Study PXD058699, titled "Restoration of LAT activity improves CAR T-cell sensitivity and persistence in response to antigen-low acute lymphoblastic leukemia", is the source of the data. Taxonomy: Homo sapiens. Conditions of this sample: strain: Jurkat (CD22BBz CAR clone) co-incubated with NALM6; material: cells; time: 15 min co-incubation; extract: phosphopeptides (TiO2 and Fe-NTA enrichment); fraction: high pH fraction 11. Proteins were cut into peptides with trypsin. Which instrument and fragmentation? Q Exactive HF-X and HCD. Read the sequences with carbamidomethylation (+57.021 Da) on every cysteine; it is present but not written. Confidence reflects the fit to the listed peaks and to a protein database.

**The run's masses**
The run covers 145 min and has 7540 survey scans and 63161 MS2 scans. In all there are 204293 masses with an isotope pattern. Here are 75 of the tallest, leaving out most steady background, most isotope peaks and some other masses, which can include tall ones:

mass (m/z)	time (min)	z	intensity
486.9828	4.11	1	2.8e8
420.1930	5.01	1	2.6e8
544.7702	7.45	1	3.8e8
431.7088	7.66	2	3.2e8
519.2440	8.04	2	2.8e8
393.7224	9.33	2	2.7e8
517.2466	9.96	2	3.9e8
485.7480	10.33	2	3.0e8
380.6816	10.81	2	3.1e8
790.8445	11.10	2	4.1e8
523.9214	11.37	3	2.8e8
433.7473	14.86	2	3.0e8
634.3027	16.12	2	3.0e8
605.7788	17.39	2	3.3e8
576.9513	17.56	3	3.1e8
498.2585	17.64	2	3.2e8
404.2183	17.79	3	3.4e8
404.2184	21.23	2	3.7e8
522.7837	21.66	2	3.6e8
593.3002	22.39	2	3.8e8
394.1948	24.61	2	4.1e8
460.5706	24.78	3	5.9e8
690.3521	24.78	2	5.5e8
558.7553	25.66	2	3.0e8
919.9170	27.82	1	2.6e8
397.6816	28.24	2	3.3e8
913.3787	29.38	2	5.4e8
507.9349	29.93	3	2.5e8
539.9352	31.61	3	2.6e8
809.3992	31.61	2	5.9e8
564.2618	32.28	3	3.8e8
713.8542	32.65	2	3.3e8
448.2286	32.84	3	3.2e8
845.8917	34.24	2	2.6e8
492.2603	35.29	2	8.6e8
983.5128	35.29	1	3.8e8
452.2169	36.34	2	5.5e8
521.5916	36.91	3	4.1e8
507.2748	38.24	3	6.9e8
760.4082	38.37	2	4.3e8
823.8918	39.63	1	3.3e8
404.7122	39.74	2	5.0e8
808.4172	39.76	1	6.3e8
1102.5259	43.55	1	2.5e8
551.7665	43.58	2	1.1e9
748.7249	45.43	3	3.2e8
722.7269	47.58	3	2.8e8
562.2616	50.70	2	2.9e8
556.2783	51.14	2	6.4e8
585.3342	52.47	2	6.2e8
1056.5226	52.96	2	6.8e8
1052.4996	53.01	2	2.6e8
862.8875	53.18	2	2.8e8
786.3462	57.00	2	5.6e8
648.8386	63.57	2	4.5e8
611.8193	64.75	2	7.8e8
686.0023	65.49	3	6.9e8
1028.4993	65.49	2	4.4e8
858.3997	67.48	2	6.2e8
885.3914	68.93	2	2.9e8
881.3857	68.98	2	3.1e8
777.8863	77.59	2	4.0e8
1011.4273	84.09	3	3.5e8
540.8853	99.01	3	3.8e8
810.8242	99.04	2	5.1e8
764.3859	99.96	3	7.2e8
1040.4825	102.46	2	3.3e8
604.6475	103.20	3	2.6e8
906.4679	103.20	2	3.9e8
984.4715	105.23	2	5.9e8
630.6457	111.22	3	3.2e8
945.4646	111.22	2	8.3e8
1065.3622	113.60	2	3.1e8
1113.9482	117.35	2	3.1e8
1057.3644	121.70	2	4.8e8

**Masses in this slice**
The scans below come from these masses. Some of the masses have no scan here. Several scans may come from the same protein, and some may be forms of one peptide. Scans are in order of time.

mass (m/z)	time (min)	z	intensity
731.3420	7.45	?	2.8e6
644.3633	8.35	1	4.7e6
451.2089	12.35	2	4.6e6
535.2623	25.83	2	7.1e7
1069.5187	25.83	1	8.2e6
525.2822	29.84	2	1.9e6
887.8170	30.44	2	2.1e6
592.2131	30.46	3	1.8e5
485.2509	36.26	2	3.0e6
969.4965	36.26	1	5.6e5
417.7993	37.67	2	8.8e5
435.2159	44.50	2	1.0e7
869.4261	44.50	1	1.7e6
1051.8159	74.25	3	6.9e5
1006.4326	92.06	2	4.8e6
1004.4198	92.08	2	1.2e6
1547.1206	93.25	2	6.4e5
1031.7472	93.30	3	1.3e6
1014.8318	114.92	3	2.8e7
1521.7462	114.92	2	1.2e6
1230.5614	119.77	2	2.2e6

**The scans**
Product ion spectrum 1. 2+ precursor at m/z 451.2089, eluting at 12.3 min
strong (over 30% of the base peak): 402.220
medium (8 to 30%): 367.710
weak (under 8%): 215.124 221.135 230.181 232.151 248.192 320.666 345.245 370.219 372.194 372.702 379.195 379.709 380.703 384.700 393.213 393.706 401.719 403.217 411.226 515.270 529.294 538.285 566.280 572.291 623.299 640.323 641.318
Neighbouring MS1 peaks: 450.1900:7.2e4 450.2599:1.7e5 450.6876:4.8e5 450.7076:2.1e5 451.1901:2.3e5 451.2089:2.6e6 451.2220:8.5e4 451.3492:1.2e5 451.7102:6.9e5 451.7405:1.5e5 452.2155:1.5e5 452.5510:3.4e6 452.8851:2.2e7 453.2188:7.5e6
Fragment assignments:
ion	m/z
precursor-H3PO4(2+)	402.220
y7(2+)	367.710
y6	572.291
b7-H3PO4	623.299
y5	515.270
b6-H3PO4	566.280
b5-H3PO4	403.217
b2-H3PO4	232.151
y2-NH3	221.135
Matches: {"S[Phospho]R[Label:13C(6)]GGGYGR[Label:13C(6)]": "99%"}
Source protein: Serine/arginine-rich splicing factor 8 (SRSF8, Q9BRL6)

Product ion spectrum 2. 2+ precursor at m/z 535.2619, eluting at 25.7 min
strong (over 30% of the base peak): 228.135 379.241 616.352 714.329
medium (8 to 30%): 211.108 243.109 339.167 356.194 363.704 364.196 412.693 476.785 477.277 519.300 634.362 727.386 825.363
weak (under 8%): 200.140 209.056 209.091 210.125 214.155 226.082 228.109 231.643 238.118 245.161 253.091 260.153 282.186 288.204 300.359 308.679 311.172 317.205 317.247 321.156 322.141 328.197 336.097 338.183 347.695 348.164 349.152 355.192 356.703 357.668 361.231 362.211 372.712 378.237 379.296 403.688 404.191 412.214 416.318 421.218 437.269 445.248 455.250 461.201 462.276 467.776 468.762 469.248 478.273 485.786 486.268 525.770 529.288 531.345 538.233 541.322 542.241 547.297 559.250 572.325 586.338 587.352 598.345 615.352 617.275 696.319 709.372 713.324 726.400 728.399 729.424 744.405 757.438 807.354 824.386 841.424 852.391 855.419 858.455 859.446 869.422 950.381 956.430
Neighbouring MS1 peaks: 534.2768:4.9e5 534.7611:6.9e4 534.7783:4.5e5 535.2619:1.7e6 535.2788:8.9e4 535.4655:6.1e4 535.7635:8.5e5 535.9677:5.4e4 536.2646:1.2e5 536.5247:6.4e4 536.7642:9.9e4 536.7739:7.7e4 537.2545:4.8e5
Fragment assignments:
ion	m/z
y6-H3PO4	616.352
y6	714.329
y3	379.241
b2	228.135
y7-H2O(2+)	412.693
b3	356.194
y5-H3PO4	519.300
internal NQ	243.109
b2-NH3	211.108
y7-NH3	825.363
b3-NH3	339.167
y6(2+)	357.668
y4-H3PO4	462.276
y7-H3PO4	744.405
a2	200.140
y6-H2O	696.319
y5-H3PO4(2+)	260.153
y8-H3PO4	858.455
y6-H3PO4(2+)	308.679
y6-NH3(2+)	349.152
y5	617.275
precursor-H3PO4(2+)	486.268
a3	328.197
y2	282.186
y4-H3PO4(2+)	231.643
y3-H2O	361.231
b3-H2O	338.183
y4-H2O	542.241
b2-H2O	210.125
internal PGT[Phospho]	336.097
y8	956.430
y3-NH3	362.211
y7-H3PO4(2+)	372.712
Matches: {"LNQPGT[Phospho]PTR[Label:13C(6)]": "99%"}
Source protein: Dual specificity mitogen-activated protein kinase kinase 2 (MAP2K2, P36507)

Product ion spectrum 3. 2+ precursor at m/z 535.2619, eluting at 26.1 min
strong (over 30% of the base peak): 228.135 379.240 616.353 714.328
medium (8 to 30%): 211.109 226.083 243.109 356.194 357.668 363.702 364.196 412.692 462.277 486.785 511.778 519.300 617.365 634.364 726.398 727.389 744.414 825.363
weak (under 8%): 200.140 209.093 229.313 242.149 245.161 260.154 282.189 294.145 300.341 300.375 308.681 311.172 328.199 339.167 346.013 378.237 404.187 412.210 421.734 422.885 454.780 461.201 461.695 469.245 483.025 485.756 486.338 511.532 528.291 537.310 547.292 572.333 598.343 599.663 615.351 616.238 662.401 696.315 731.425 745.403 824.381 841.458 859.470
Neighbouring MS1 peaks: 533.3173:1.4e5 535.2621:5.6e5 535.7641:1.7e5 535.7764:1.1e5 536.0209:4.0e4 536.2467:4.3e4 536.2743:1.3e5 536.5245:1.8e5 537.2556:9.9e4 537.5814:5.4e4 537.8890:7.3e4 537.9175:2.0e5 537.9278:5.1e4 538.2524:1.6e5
Same precursor as scan 2 and at about the same time. The peaks in common include scan 2's b2, b3, y2, y3, y6 and y6(2+).
Fragment assignments:
ion	m/z
y6-H3PO4	616.353
y6	714.328
y3	379.240
b2	228.135
y7-H2O(2+)	412.692
b2-NH3	211.109
y5-H3PO4	519.300
internal NQ	243.109
y7-NH3	825.363
b3	356.194
y4-H3PO4	462.277
y6(2+)	357.668
y7-H3PO4	744.414
b3-NH3	339.167
a2	200.140
y6-H2O	696.315
y6-H3PO4(2+)	308.681
y2	282.189
y7-H2O	824.381
y5-H3PO4(2+)	260.154
a3	328.199
Matches: {"LNQPGT[Phospho]PTR[Label:13C(6)]": "99%"}
Source protein: Dual specificity mitogen-activated protein kinase kinase 2 (MAP2K2, P36507)

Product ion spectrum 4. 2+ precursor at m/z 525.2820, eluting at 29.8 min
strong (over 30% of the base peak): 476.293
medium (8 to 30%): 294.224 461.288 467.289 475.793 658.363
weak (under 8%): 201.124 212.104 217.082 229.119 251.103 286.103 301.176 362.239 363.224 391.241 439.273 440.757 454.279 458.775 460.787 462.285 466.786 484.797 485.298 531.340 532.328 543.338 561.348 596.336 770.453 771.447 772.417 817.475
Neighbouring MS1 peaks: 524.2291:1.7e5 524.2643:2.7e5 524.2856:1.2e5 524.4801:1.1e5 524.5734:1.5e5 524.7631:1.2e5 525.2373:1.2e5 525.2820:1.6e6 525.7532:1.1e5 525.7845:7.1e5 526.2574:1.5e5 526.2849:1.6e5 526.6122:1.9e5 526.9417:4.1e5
Fragment assignments:
ion	m/z
precursor-H3PO4(2+)	476.293
y2	294.224
b6-H3PO4	658.363
y5-H3PO4	561.348
b3	391.241
y6-H3PO4(2+)	362.239
b7-H3PO4	771.447
a2	201.124
b2	229.119
Matches: {"VER[Label:13C(6)]PS[Phospho]TLR[Label:13C(6)]": "55%", "VER[Label:13C(6)]PST[Phospho]LR[Label:13C(6)]": "45%"}
Source protein: Uncharacterized protein C1orf198 (C1orf198, Q9H425)

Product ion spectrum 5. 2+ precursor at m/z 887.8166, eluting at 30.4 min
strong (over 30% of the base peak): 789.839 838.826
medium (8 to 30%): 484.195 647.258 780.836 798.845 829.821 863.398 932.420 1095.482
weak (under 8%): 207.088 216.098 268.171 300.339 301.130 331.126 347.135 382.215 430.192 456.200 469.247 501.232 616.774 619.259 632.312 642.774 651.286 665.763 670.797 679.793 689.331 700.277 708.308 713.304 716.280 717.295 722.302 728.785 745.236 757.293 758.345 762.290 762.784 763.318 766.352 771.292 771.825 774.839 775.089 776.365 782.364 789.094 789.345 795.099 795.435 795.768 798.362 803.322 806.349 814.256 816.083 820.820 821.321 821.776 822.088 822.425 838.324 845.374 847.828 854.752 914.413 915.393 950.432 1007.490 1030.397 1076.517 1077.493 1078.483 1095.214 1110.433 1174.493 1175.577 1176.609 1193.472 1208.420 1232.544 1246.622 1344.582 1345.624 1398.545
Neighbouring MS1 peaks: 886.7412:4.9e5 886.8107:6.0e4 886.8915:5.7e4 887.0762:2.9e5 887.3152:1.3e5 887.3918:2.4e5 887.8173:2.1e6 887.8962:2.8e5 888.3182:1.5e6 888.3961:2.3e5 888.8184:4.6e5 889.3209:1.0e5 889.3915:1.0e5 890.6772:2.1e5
Fragment assignments:
ion	m/z
precursor-H3PO4(2+)	838.826
y10-H3PO4	1095.482
y9-H3PO4	932.420
y8	863.398
b5-H3PO4	484.195
b6-H3PO4	647.258
y7	776.365
y4	469.247
y6	689.331
y14-H3PO4(2+)	757.293
y13-H3PO4(2+)	728.785
y11-H3PO4(2+)	616.774
y9	1030.397
y12-H3PO4(2+)	700.277
y5	632.312
y11(2+)	665.763
b7-H3PO4	814.256
y2	268.171
y3	382.215
y11-H3PO4	1232.544
b4-H3PO4	347.135
b6	745.236
Matches: {"YGGS[Phospho]HYS[Phospho]SSGYSNSR[Label:13C(6)]": "95%"}
Source protein: Serine/arginine-rich splicing factor 8 (SRSF8, Q9BRL6)

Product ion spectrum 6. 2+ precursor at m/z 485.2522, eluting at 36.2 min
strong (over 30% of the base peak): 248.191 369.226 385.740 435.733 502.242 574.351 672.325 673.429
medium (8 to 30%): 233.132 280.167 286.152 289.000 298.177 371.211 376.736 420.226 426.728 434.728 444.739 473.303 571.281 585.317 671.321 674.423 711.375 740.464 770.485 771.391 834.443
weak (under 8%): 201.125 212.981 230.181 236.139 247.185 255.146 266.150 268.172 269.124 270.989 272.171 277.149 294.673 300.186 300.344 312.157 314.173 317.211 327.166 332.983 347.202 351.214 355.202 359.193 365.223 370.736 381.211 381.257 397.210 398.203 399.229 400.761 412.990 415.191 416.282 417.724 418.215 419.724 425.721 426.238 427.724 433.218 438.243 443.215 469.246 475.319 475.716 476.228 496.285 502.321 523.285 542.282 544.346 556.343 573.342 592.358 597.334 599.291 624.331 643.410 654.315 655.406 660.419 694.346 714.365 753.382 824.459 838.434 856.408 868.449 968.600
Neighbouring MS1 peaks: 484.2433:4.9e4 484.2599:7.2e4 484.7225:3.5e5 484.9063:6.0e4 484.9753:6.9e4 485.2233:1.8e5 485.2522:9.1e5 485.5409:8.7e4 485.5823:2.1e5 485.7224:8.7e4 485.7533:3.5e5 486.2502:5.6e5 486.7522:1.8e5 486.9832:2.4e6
Fragment assignments:
ion	m/z
y6-H3PO4	574.351
y6	672.325
y8-H3PO4(2+)	385.740
y2	248.191
y7	771.391
y8(2+)	434.728
y5-H3PO4	473.303
b3	298.177
y5	571.281
b3-H2O	280.167
y8	868.449
y2-H2O	230.181
internal VT	201.125
y4-H3PO4	416.282
y8-H2O(2+)	425.721
y3-H3PO4	317.211
y3	415.191
b7-H3PO4	624.331
y7-H2O	753.382
b4	399.229
b4-H2O	381.211
y6-H2O	654.315
Matches: {"TPVTGVS[Phospho]PK[Label:2H(4)]": "99%"}
Source protein: Zinc finger protein 587B (ZNF587B, E7ETH6)

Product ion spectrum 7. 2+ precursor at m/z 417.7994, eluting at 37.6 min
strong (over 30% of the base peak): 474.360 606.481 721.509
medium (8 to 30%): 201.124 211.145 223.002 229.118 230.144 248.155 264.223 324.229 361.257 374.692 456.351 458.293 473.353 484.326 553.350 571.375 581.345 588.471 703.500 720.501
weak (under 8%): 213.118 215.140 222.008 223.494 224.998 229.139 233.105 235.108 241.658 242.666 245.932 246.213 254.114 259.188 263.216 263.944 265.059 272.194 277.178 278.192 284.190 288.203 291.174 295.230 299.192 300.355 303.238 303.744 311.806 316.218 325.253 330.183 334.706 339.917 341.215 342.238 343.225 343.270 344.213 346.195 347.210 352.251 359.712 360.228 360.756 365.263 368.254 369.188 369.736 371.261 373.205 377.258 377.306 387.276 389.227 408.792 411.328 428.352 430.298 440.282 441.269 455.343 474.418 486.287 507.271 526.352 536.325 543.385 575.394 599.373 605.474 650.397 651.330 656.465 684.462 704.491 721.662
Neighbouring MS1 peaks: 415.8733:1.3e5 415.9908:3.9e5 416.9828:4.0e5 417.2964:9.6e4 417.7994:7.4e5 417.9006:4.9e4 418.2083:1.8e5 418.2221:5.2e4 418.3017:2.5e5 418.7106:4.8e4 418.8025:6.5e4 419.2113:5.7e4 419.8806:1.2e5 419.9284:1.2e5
Fragment assignments:
ion	m/z
y6	721.509
y4	474.360
y5	606.481
y2	264.223
internal PIL	324.229
internal PI	211.145
a2	201.124
b5	571.375
b2	229.118
internal DK[Label:2H(4)]	248.155
y4-H2O	456.351
y6(2+)	361.257
b4	458.293
y6-H2O	703.500
a5	543.385
y5(2+)	303.744
b6	684.462
y5-NH3(2+)	295.230
a4	430.298
y3	377.306
y2-H2O	246.213
b4-NH3	441.269
a6	656.465
precursor-H2O(2+)	408.792
b3-H2O	343.225
y6-H2O(2+)	352.251
b4-H2O	440.282
b3-NH3	344.213
Matches: {"IDK[Label:2H(4)]PILK[Label:2H(4)]": "50%", "LDK[Label:2H(4)]PLLK[Label:2H(4)]": "50%"}
Source protein: Large ribosomal subunit protein uL2 (RPL8, P62917) (or a close relative)

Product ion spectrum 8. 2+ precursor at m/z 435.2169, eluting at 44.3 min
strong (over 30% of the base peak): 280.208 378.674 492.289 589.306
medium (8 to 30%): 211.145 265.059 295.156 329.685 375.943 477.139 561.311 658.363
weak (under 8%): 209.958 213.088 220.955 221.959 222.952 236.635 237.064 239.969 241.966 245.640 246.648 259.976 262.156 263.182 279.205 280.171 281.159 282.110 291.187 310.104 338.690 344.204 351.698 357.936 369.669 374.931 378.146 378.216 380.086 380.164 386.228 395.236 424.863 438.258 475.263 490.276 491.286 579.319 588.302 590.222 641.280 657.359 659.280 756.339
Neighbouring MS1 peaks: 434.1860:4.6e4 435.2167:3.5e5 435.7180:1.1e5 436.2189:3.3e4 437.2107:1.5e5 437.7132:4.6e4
Fragment assignments:
ion	m/z
y2	280.208
y6(2+)	378.674
y4	492.289
y6-H3PO4	658.363
y5-H3PO4	561.311
internal PS[Phospho]	265.059
internal PS[Phospho]PD	477.139
b2	211.145
y6-H3PO4(2+)	329.685
y5-H3PO4(2+)	281.159
y3	395.236
y4(2+)	246.648
b5	590.222
b3	378.146
y5	659.280
y2-NH3	263.182
internal PS[Phospho]-CO	237.064
y6	756.339
y5-H2O	641.280
y6-H2O(2+)	369.669
internal PD	213.088
internal S[Phospho]PD	380.086
precursor-H3PO4(2+)	386.228
y4-NH3	475.263
Matches: {"LPS[Phospho]PDVR[Label:13C(6)]": "99%"}
Source protein: Uncharacterized protein C1orf198 (C1orf198, Q9H425)

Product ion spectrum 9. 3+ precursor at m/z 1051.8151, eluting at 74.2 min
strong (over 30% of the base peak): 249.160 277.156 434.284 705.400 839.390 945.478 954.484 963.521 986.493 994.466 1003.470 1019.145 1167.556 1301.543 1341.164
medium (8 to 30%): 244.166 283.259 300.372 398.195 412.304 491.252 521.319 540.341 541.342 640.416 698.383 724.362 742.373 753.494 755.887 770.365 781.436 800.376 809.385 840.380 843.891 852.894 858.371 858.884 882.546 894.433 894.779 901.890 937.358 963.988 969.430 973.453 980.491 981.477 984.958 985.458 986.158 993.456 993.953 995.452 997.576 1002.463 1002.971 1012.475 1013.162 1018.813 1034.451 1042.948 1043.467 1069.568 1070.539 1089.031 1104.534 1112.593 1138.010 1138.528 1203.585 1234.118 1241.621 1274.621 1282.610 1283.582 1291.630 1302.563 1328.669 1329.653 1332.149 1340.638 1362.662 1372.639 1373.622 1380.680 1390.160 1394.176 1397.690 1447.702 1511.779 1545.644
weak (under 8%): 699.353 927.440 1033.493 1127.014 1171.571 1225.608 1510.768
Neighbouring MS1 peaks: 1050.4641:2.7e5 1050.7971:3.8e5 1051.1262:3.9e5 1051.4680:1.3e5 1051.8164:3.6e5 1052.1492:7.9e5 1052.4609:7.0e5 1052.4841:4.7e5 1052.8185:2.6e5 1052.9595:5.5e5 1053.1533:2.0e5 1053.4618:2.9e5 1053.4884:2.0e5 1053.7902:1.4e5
Fragment assignments:
ion	m/z
a2	249.160
b2	277.156
precursor-H3PO4(3+)	1019.145
y4	541.342
y9	1112.593
y5	640.416
y24-H3PO4(2+)	1340.638
y2	283.259
y7	882.546
y3	412.304
b7	781.436
b14-H3PO4	1447.702
y13-H3PO4(2+)	755.887
y12-H3PO4	1397.690
y20-H3PO4(2+)	1138.010
b14-H3PO4(2+)	724.362
y6	753.494
y25-H3PO4(2+)	1390.160
y8	997.576
y11	1328.669
b4	491.252
y13-H3PO4+i	1511.779
y10	1241.621
y12-H3PO4(2+)	699.353
y13-H3PO4	1510.768
Matches: {"YLVDGTK[Label:2H(4)]PNAGS[Phospho]EEIS[Phospho]SEDDELVEEK[Label:2H(4)]K[Label:2H(4)]": "90%"}
Source protein: Protein AATF (AATF, Q9NY61)

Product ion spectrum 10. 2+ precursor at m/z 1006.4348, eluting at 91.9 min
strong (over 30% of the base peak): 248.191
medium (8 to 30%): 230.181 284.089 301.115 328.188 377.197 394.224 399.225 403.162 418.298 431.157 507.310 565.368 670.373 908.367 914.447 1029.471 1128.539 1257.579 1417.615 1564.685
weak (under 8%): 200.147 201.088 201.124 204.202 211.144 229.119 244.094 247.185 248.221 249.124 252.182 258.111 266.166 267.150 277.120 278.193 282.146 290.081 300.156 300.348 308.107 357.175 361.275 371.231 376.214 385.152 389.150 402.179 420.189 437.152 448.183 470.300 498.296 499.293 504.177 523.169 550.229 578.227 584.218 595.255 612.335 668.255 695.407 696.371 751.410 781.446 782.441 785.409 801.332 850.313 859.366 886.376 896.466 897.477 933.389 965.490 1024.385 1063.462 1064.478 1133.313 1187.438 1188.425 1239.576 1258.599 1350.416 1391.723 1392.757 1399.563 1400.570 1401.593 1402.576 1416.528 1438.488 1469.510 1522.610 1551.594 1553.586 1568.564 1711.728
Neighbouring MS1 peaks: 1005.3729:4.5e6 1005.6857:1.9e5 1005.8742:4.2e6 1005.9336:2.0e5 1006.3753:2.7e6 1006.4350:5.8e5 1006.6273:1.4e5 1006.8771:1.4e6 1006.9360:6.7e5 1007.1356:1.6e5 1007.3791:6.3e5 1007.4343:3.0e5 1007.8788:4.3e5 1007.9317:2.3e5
Fragment assignments:
ion	m/z
b3	301.115
y11	1417.615
y8	1029.471
y12	1564.685
y9	1128.539
y10	1257.579
b3-NH3	284.089
y3	394.224
y5	670.373
y3-NH3	377.197
y7	914.447
y4	507.310
b4-NH3	431.157
y2	266.166
y6	785.409
y3-H2O	376.214
b4	448.183
y10-H2O	1239.576
internal CEV	389.150
b5	595.255
internal FCE	437.152
b5-NH3	578.227
internal DEDY	523.169
internal CEVD	504.177
a4	420.189
internal EFFC	584.218
Matches: {"GNEFFCEVDEDYIQDK[Label:2H(4)]": "99%"}
Source protein: Casein kinase II subunit beta (CSNK2B, P67870)

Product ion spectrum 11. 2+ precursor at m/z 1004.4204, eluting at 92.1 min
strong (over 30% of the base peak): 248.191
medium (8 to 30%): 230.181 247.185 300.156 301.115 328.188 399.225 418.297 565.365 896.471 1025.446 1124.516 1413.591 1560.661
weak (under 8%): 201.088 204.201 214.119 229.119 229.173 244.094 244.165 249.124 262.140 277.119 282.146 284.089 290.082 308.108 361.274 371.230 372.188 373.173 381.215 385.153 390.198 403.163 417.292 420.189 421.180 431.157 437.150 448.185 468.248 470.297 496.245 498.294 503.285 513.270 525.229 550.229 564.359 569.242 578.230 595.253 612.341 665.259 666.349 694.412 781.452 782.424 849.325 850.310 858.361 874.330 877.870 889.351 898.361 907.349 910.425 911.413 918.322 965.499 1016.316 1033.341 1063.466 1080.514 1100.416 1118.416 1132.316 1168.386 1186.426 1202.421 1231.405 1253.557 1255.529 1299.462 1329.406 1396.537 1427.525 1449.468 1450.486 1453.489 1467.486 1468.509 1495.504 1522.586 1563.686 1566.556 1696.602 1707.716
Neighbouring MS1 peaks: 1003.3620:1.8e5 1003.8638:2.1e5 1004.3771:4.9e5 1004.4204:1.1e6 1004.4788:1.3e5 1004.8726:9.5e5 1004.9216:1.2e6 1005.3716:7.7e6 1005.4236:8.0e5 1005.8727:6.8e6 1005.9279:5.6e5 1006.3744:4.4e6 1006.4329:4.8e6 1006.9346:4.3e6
Compared with scan 10, this peptide measures about 4.03 Da lighter. The peaks in common include scan 10's b3, b4 and b5. Moved by the same mass: that scan's y2 to 262.140, y3 to 390.198, y4 to 503.285, y5 to 666.349, y7 to 910.425.
Fragment assignments:
ion	m/z
y11	1413.591
b3	301.115
y8	1025.446
y12	1560.661
y9	1124.516
y10	1253.557
y3	390.198
b3-NH3	284.089
y5	666.349
y4	503.285
b4-NH3	431.157
y3-H2O	372.188
y3-NH3	373.173
y7	910.425
b4	448.185
y2	262.140
internal FCE	437.150
y13	1707.716
a4	420.189
b5-NH3	578.230
b5	595.253
Matches: {"GNEFFCEVDEDYIQDK": "99%"}
Source protein: Casein kinase II subunit beta (CSNK2B, P67870)

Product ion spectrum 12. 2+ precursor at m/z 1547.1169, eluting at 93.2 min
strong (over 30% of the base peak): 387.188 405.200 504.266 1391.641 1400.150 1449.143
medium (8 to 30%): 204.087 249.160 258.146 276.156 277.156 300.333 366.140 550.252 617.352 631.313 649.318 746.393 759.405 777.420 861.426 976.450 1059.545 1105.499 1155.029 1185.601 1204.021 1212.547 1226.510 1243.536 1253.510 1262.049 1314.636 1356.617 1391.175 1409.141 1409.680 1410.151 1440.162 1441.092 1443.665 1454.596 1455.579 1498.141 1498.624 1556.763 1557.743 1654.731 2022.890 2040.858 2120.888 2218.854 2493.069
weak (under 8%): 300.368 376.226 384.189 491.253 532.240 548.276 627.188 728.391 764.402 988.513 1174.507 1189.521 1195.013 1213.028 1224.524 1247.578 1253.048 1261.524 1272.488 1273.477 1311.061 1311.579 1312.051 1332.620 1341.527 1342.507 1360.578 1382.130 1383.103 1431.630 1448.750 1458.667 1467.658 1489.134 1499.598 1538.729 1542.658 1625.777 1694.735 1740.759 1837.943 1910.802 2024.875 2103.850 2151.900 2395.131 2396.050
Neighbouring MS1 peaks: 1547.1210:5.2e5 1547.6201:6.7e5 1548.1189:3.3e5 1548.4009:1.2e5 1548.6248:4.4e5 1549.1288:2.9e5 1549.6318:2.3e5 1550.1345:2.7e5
Fragment assignments:
ion	m/z
y3	405.200
y3-H2O	387.188
y4	504.266
y6	746.393
y7	861.426
b7	777.420
y5	617.352
precursor-H3PO4(2+)	1498.141
b6	649.318
b2	277.156
b7-H2O	759.405
b15	1654.731
y8	976.450
y2	276.156
b10	1059.545
b15-H3PO4	1556.763
y12-H3PO4	1454.596
y2-H2O	258.146
b14-H3PO4	1443.665
b13-H3PO4	1314.636
y9	1105.499
b6-H2O	631.313
b12-H3PO4	1185.601
y19-H3PO4	2218.854
a2	249.160
y10-H3PO4	1174.507
b9	988.513
y6-H2O	728.391
y11-H3PO4	1341.527
b4	491.253
y21(2+)	1273.477
y10	1272.488
b5	548.276
b3	376.226
Matches: {"YLVDGTKPNAGS[Phospho]EEIS[Phospho]S[Phospho]EDDELVEEK": "95%"}
Source protein: Protein AATF (AATF, Q9NY61)

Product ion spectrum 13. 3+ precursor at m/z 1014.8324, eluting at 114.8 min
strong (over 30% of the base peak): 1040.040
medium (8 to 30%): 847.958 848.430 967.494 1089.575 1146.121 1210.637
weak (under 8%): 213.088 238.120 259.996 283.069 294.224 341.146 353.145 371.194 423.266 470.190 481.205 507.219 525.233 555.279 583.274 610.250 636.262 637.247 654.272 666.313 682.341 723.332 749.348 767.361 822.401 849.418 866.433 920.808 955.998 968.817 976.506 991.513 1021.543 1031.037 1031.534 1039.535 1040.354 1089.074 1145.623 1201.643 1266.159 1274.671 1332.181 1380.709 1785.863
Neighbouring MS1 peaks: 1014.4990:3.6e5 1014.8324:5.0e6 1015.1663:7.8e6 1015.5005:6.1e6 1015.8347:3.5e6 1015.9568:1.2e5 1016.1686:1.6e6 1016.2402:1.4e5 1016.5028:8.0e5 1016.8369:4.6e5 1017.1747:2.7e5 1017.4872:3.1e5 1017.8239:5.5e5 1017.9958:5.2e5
Fragment assignments:
ion	m/z
y17(2+)	1040.040
y18(2+)	1089.575
y19(2+)	1146.121
y20(2+)	1210.637
y13(2+)	847.958
internal PDQEL	583.274
y2	294.224
internal PDQE	470.190
internal PDQELV	682.341
internal PDQ	341.146
y21(2+)	1274.671
y17-NH3(2+)	1031.534
y22(2+)	1332.181
y23(2+)	1380.709
y21-NH3(2+)	1266.159
y16(2+)	991.513
b7-H3PO4	767.361
y15(2+)	955.998
y8	1021.543
b8-H3PO4	866.433
b2	283.069
internal PD	213.088
y17-H2O(2+)	1031.037
b6-H3PO4	654.272
y20-H2O(2+)	1201.643
b5-H3PO4	525.233
y3	423.266
internal QEL	371.194
y23(3+)	920.808
Matches: {"TT[Phospho]PDQELVPASEPVWER[Label:13C(6)]PWSVEEIR[Label:13C(6)]": "80%", "T[Phospho]TPDQELVPASEPVWER[Label:13C(6)]PWSVEEIR[Label:13C(6)]": "20%"}
Source protein: WASH complex subunit 2C (WASHC2C, Q9Y4E1)

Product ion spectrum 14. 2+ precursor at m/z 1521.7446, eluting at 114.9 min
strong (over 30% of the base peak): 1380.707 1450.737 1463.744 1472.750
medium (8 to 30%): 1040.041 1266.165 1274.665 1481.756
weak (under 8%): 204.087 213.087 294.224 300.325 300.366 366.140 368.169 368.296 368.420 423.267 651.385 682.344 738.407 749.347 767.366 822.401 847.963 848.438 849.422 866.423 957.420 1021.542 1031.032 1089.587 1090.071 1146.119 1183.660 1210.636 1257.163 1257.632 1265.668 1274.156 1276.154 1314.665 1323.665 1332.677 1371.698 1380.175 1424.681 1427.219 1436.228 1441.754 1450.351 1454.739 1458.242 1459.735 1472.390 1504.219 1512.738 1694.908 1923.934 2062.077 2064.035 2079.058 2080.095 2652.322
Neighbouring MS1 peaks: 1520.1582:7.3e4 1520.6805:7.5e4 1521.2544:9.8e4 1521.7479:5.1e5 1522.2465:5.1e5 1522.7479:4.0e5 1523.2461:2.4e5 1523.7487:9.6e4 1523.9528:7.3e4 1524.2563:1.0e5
Fragment assignments:
ion	m/z
precursor-H3PO4(2+)	1472.750
y23(2+)	1380.707
y21(2+)	1274.665
y17(2+)	1040.041
y11-NH3	1481.756
y21-NH3(2+)	1266.165
y2	294.224
y21-H2O(2+)	1265.668
y13	1694.908
y19(2+)	1146.119
y8	1021.542
y13(2+)	847.963
precursor-H2O(2+)	1512.738
y9	1183.660
y3	423.267
y22-NH3(2+)	1323.665
y20(2+)	1210.636
y23-H2O(2+)	1371.698
b8-H3PO4	866.423
y17-H2O(2+)	1031.032
y17	2079.058
internal PDQELV	682.344
y6	738.407
b7-H3PO4	767.366
internal PD	213.087
y5	651.385
Matches: {"TT[Phospho]PDQELVPASEPVWER[Label:13C(6)]PWSVEEIR[Label:13C(6)]": "90%", "T[Phospho]TPDQELVPASEPVWER[Label:13C(6)]PWSVEEIR[Label:13C(6)]": "5%"}
Source protein: WASH complex subunit 2C (WASHC2C, Q9Y4E1)

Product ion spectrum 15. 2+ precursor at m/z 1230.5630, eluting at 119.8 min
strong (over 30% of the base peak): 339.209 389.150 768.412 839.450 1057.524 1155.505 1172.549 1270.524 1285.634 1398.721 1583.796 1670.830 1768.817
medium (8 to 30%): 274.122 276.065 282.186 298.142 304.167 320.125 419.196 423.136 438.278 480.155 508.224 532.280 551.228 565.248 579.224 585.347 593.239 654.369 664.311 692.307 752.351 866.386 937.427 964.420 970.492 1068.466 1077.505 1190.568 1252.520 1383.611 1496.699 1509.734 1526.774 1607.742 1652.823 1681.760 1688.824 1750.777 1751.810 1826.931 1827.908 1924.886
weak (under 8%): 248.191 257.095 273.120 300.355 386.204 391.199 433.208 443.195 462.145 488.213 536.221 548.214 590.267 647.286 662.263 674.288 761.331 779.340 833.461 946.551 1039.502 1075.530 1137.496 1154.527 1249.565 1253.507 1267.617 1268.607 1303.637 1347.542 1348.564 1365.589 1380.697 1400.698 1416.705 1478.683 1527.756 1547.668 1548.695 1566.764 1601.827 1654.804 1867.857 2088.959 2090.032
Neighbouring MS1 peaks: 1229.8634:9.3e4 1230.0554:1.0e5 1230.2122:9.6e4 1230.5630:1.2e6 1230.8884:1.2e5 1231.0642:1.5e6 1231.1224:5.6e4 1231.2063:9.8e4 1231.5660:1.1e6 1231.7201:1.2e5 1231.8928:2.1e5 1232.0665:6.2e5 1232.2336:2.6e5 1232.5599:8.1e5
Fragment assignments:
ion	m/z
y16-H3PO4	1670.830
y11-H3PO4	1172.549
y3	339.209
y12-H3PO4	1285.634
y10-H3PO4	1057.524
b3	389.150
y15-H3PO4	1583.796
y11	1270.524
y10	1155.505
y13-H3PO4	1398.721
y16	1768.817
y8-H3PO4	839.450
y7-H3PO4	768.412
y12	1383.611
y5	585.347
b6	692.307
y18-H3PO4	1826.931
y4	438.278
y13	1496.699
y15	1681.760
y8	937.427
b2	274.122
b10	1077.505
b9	964.420
internal CD	276.065
a6	664.311
y9-H3PO4	970.492
internal CDFG	480.155
b5	593.239
y6-H3PO4	654.369
internal DFG	320.125
internal DFGV	419.196
y6	752.351
internal CDF	423.136
a4	508.224
y14-H3PO4	1526.774
internal FGV	304.167
y14-NH3	1607.742
y9	1068.466
y7	866.386
y11-H2O	1252.520
y2	282.186
y18	1924.886
y16-H2O	1750.777
a5	565.248
internal FGVS	391.199
y11-NH3	1253.507
internal SGQ	273.120
b4	536.221
internal SGQL	386.204
y10-H2O	1137.496
b7	779.340
y17	1867.857
b7-H2O	761.331
y13-H2O	1478.683
y12-H2O	1365.589
Matches: {"LCDFGVSGQLIDSMANS[Phospho]FVGTR[Label:13C(6)]": "99%"}
Source protein: Dual specificity mitogen-activated protein kinase kinase 2 (MAP2K2, P36507) (or a close relative)

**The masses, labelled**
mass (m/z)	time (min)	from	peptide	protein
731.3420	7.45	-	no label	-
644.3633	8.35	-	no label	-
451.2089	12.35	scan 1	S[Phospho]R[Label:13C(6)]GGGYGR[Label:13C(6)]	SRSF8
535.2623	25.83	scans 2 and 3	LNQPGT[Phospho]PTR[Label:13C(6)]	MAP2K2
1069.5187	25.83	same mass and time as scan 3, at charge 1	LNQPGT[Phospho]PTR[Label:13C(6)]	MAP2K2
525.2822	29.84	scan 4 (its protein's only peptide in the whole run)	VER[Label:13C(6)]PS[Phospho]TLR[Label:13C(6)] (site uncertain)	C1orf198 (rests on one peptide)
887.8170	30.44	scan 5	YGGS[Phospho]HYS[Phospho]SSGYSNSR[Label:13C(6)]	SRSF8
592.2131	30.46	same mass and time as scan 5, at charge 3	YGGS[Phospho]HYS[Phospho]SSGYSNSR[Label:13C(6)]	SRSF8
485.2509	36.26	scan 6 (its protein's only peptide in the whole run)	TPVTGVS[Phospho]PK[Label:2H(4)]	ZNF587B (rests on one peptide)
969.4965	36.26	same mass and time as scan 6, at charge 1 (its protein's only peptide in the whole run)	TPVTGVS[Phospho]PK[Label:2H(4)]	ZNF587B (rests on one peptide)
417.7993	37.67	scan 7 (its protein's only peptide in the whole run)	IDK[Label:2H(4)]PILK[Label:2H(4)] (I or L uncertain)	RPL8 (or a close relative) (rests on one peptide)
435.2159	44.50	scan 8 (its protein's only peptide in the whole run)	LPS[Phospho]PDVR[Label:13C(6)]	C1orf198 (rests on one peptide)
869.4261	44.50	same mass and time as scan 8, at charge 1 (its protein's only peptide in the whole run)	LPS[Phospho]PDVR[Label:13C(6)]	C1orf198 (rests on one peptide)
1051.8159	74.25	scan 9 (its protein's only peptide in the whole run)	YLVDGTK[Label:2H(4)]PNAGS[Phospho]EEIS[Phospho]SEDDELVEEK[Label:2H(4)]K[Label:2H(4)]	AATF (rests on one peptide)
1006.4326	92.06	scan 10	GNEFFCEVDEDYIQDK[Label:2H(4)]	CSNK2B
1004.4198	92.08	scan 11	GNEFFCEVDEDYIQDK	CSNK2B
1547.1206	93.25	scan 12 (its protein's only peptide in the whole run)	YLVDGTKPNAGS[Phospho]EEIS[Phospho]S[Phospho]EDDELVEEK	AATF (rests on one peptide)
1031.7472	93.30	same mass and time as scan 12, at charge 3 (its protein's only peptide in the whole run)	YLVDGTKPNAGS[Phospho]EEIS[Phospho]S[Phospho]EDDELVEEK	AATF (rests on one peptide)
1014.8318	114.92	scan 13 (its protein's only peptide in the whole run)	TT[Phospho]PDQELVPASEPVWER[Label:13C(6)]PWSVEEIR[Label:13C(6)] (site uncertain)	WASHC2C (rests on one peptide)
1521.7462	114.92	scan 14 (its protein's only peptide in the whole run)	TT[Phospho]PDQELVPASEPVWER[Label:13C(6)]PWSVEEIR[Label:13C(6)] (site uncertain)	WASHC2C (rests on one peptide)
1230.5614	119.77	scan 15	LCDFGVSGQLIDSMANS[Phospho]FVGTR[Label:13C(6)]	MAP2K2 (or a close relative)

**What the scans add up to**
- Scans 1 and 5: 2 peptides of Serine/arginine-rich splicing factor 8 (SRSF8, Q9BRL6). These scans cover residues 109-116 and 185-199 of its 282 residues.
- Scans 2, 3 and 15: 2 peptides of Dual specificity mitogen-activated protein kinase kinase 2 (MAP2K2, P36507). These scans cover residues 210-231 and 389-397 of its 400 residues. 1 of the peptides could also come from a close relative.
- Scans 4 and 8: 2 peptides of Uncharacterized protein C1orf198 (C1orf198, Q9H425). These scans cover residues 242-249 and 287-293 of its 327 residues.
- Scans 9 and 12: 2 peptides of Protein AATF (AATF, Q9NY61). These scans cover residues 305-331 of its 560 residues.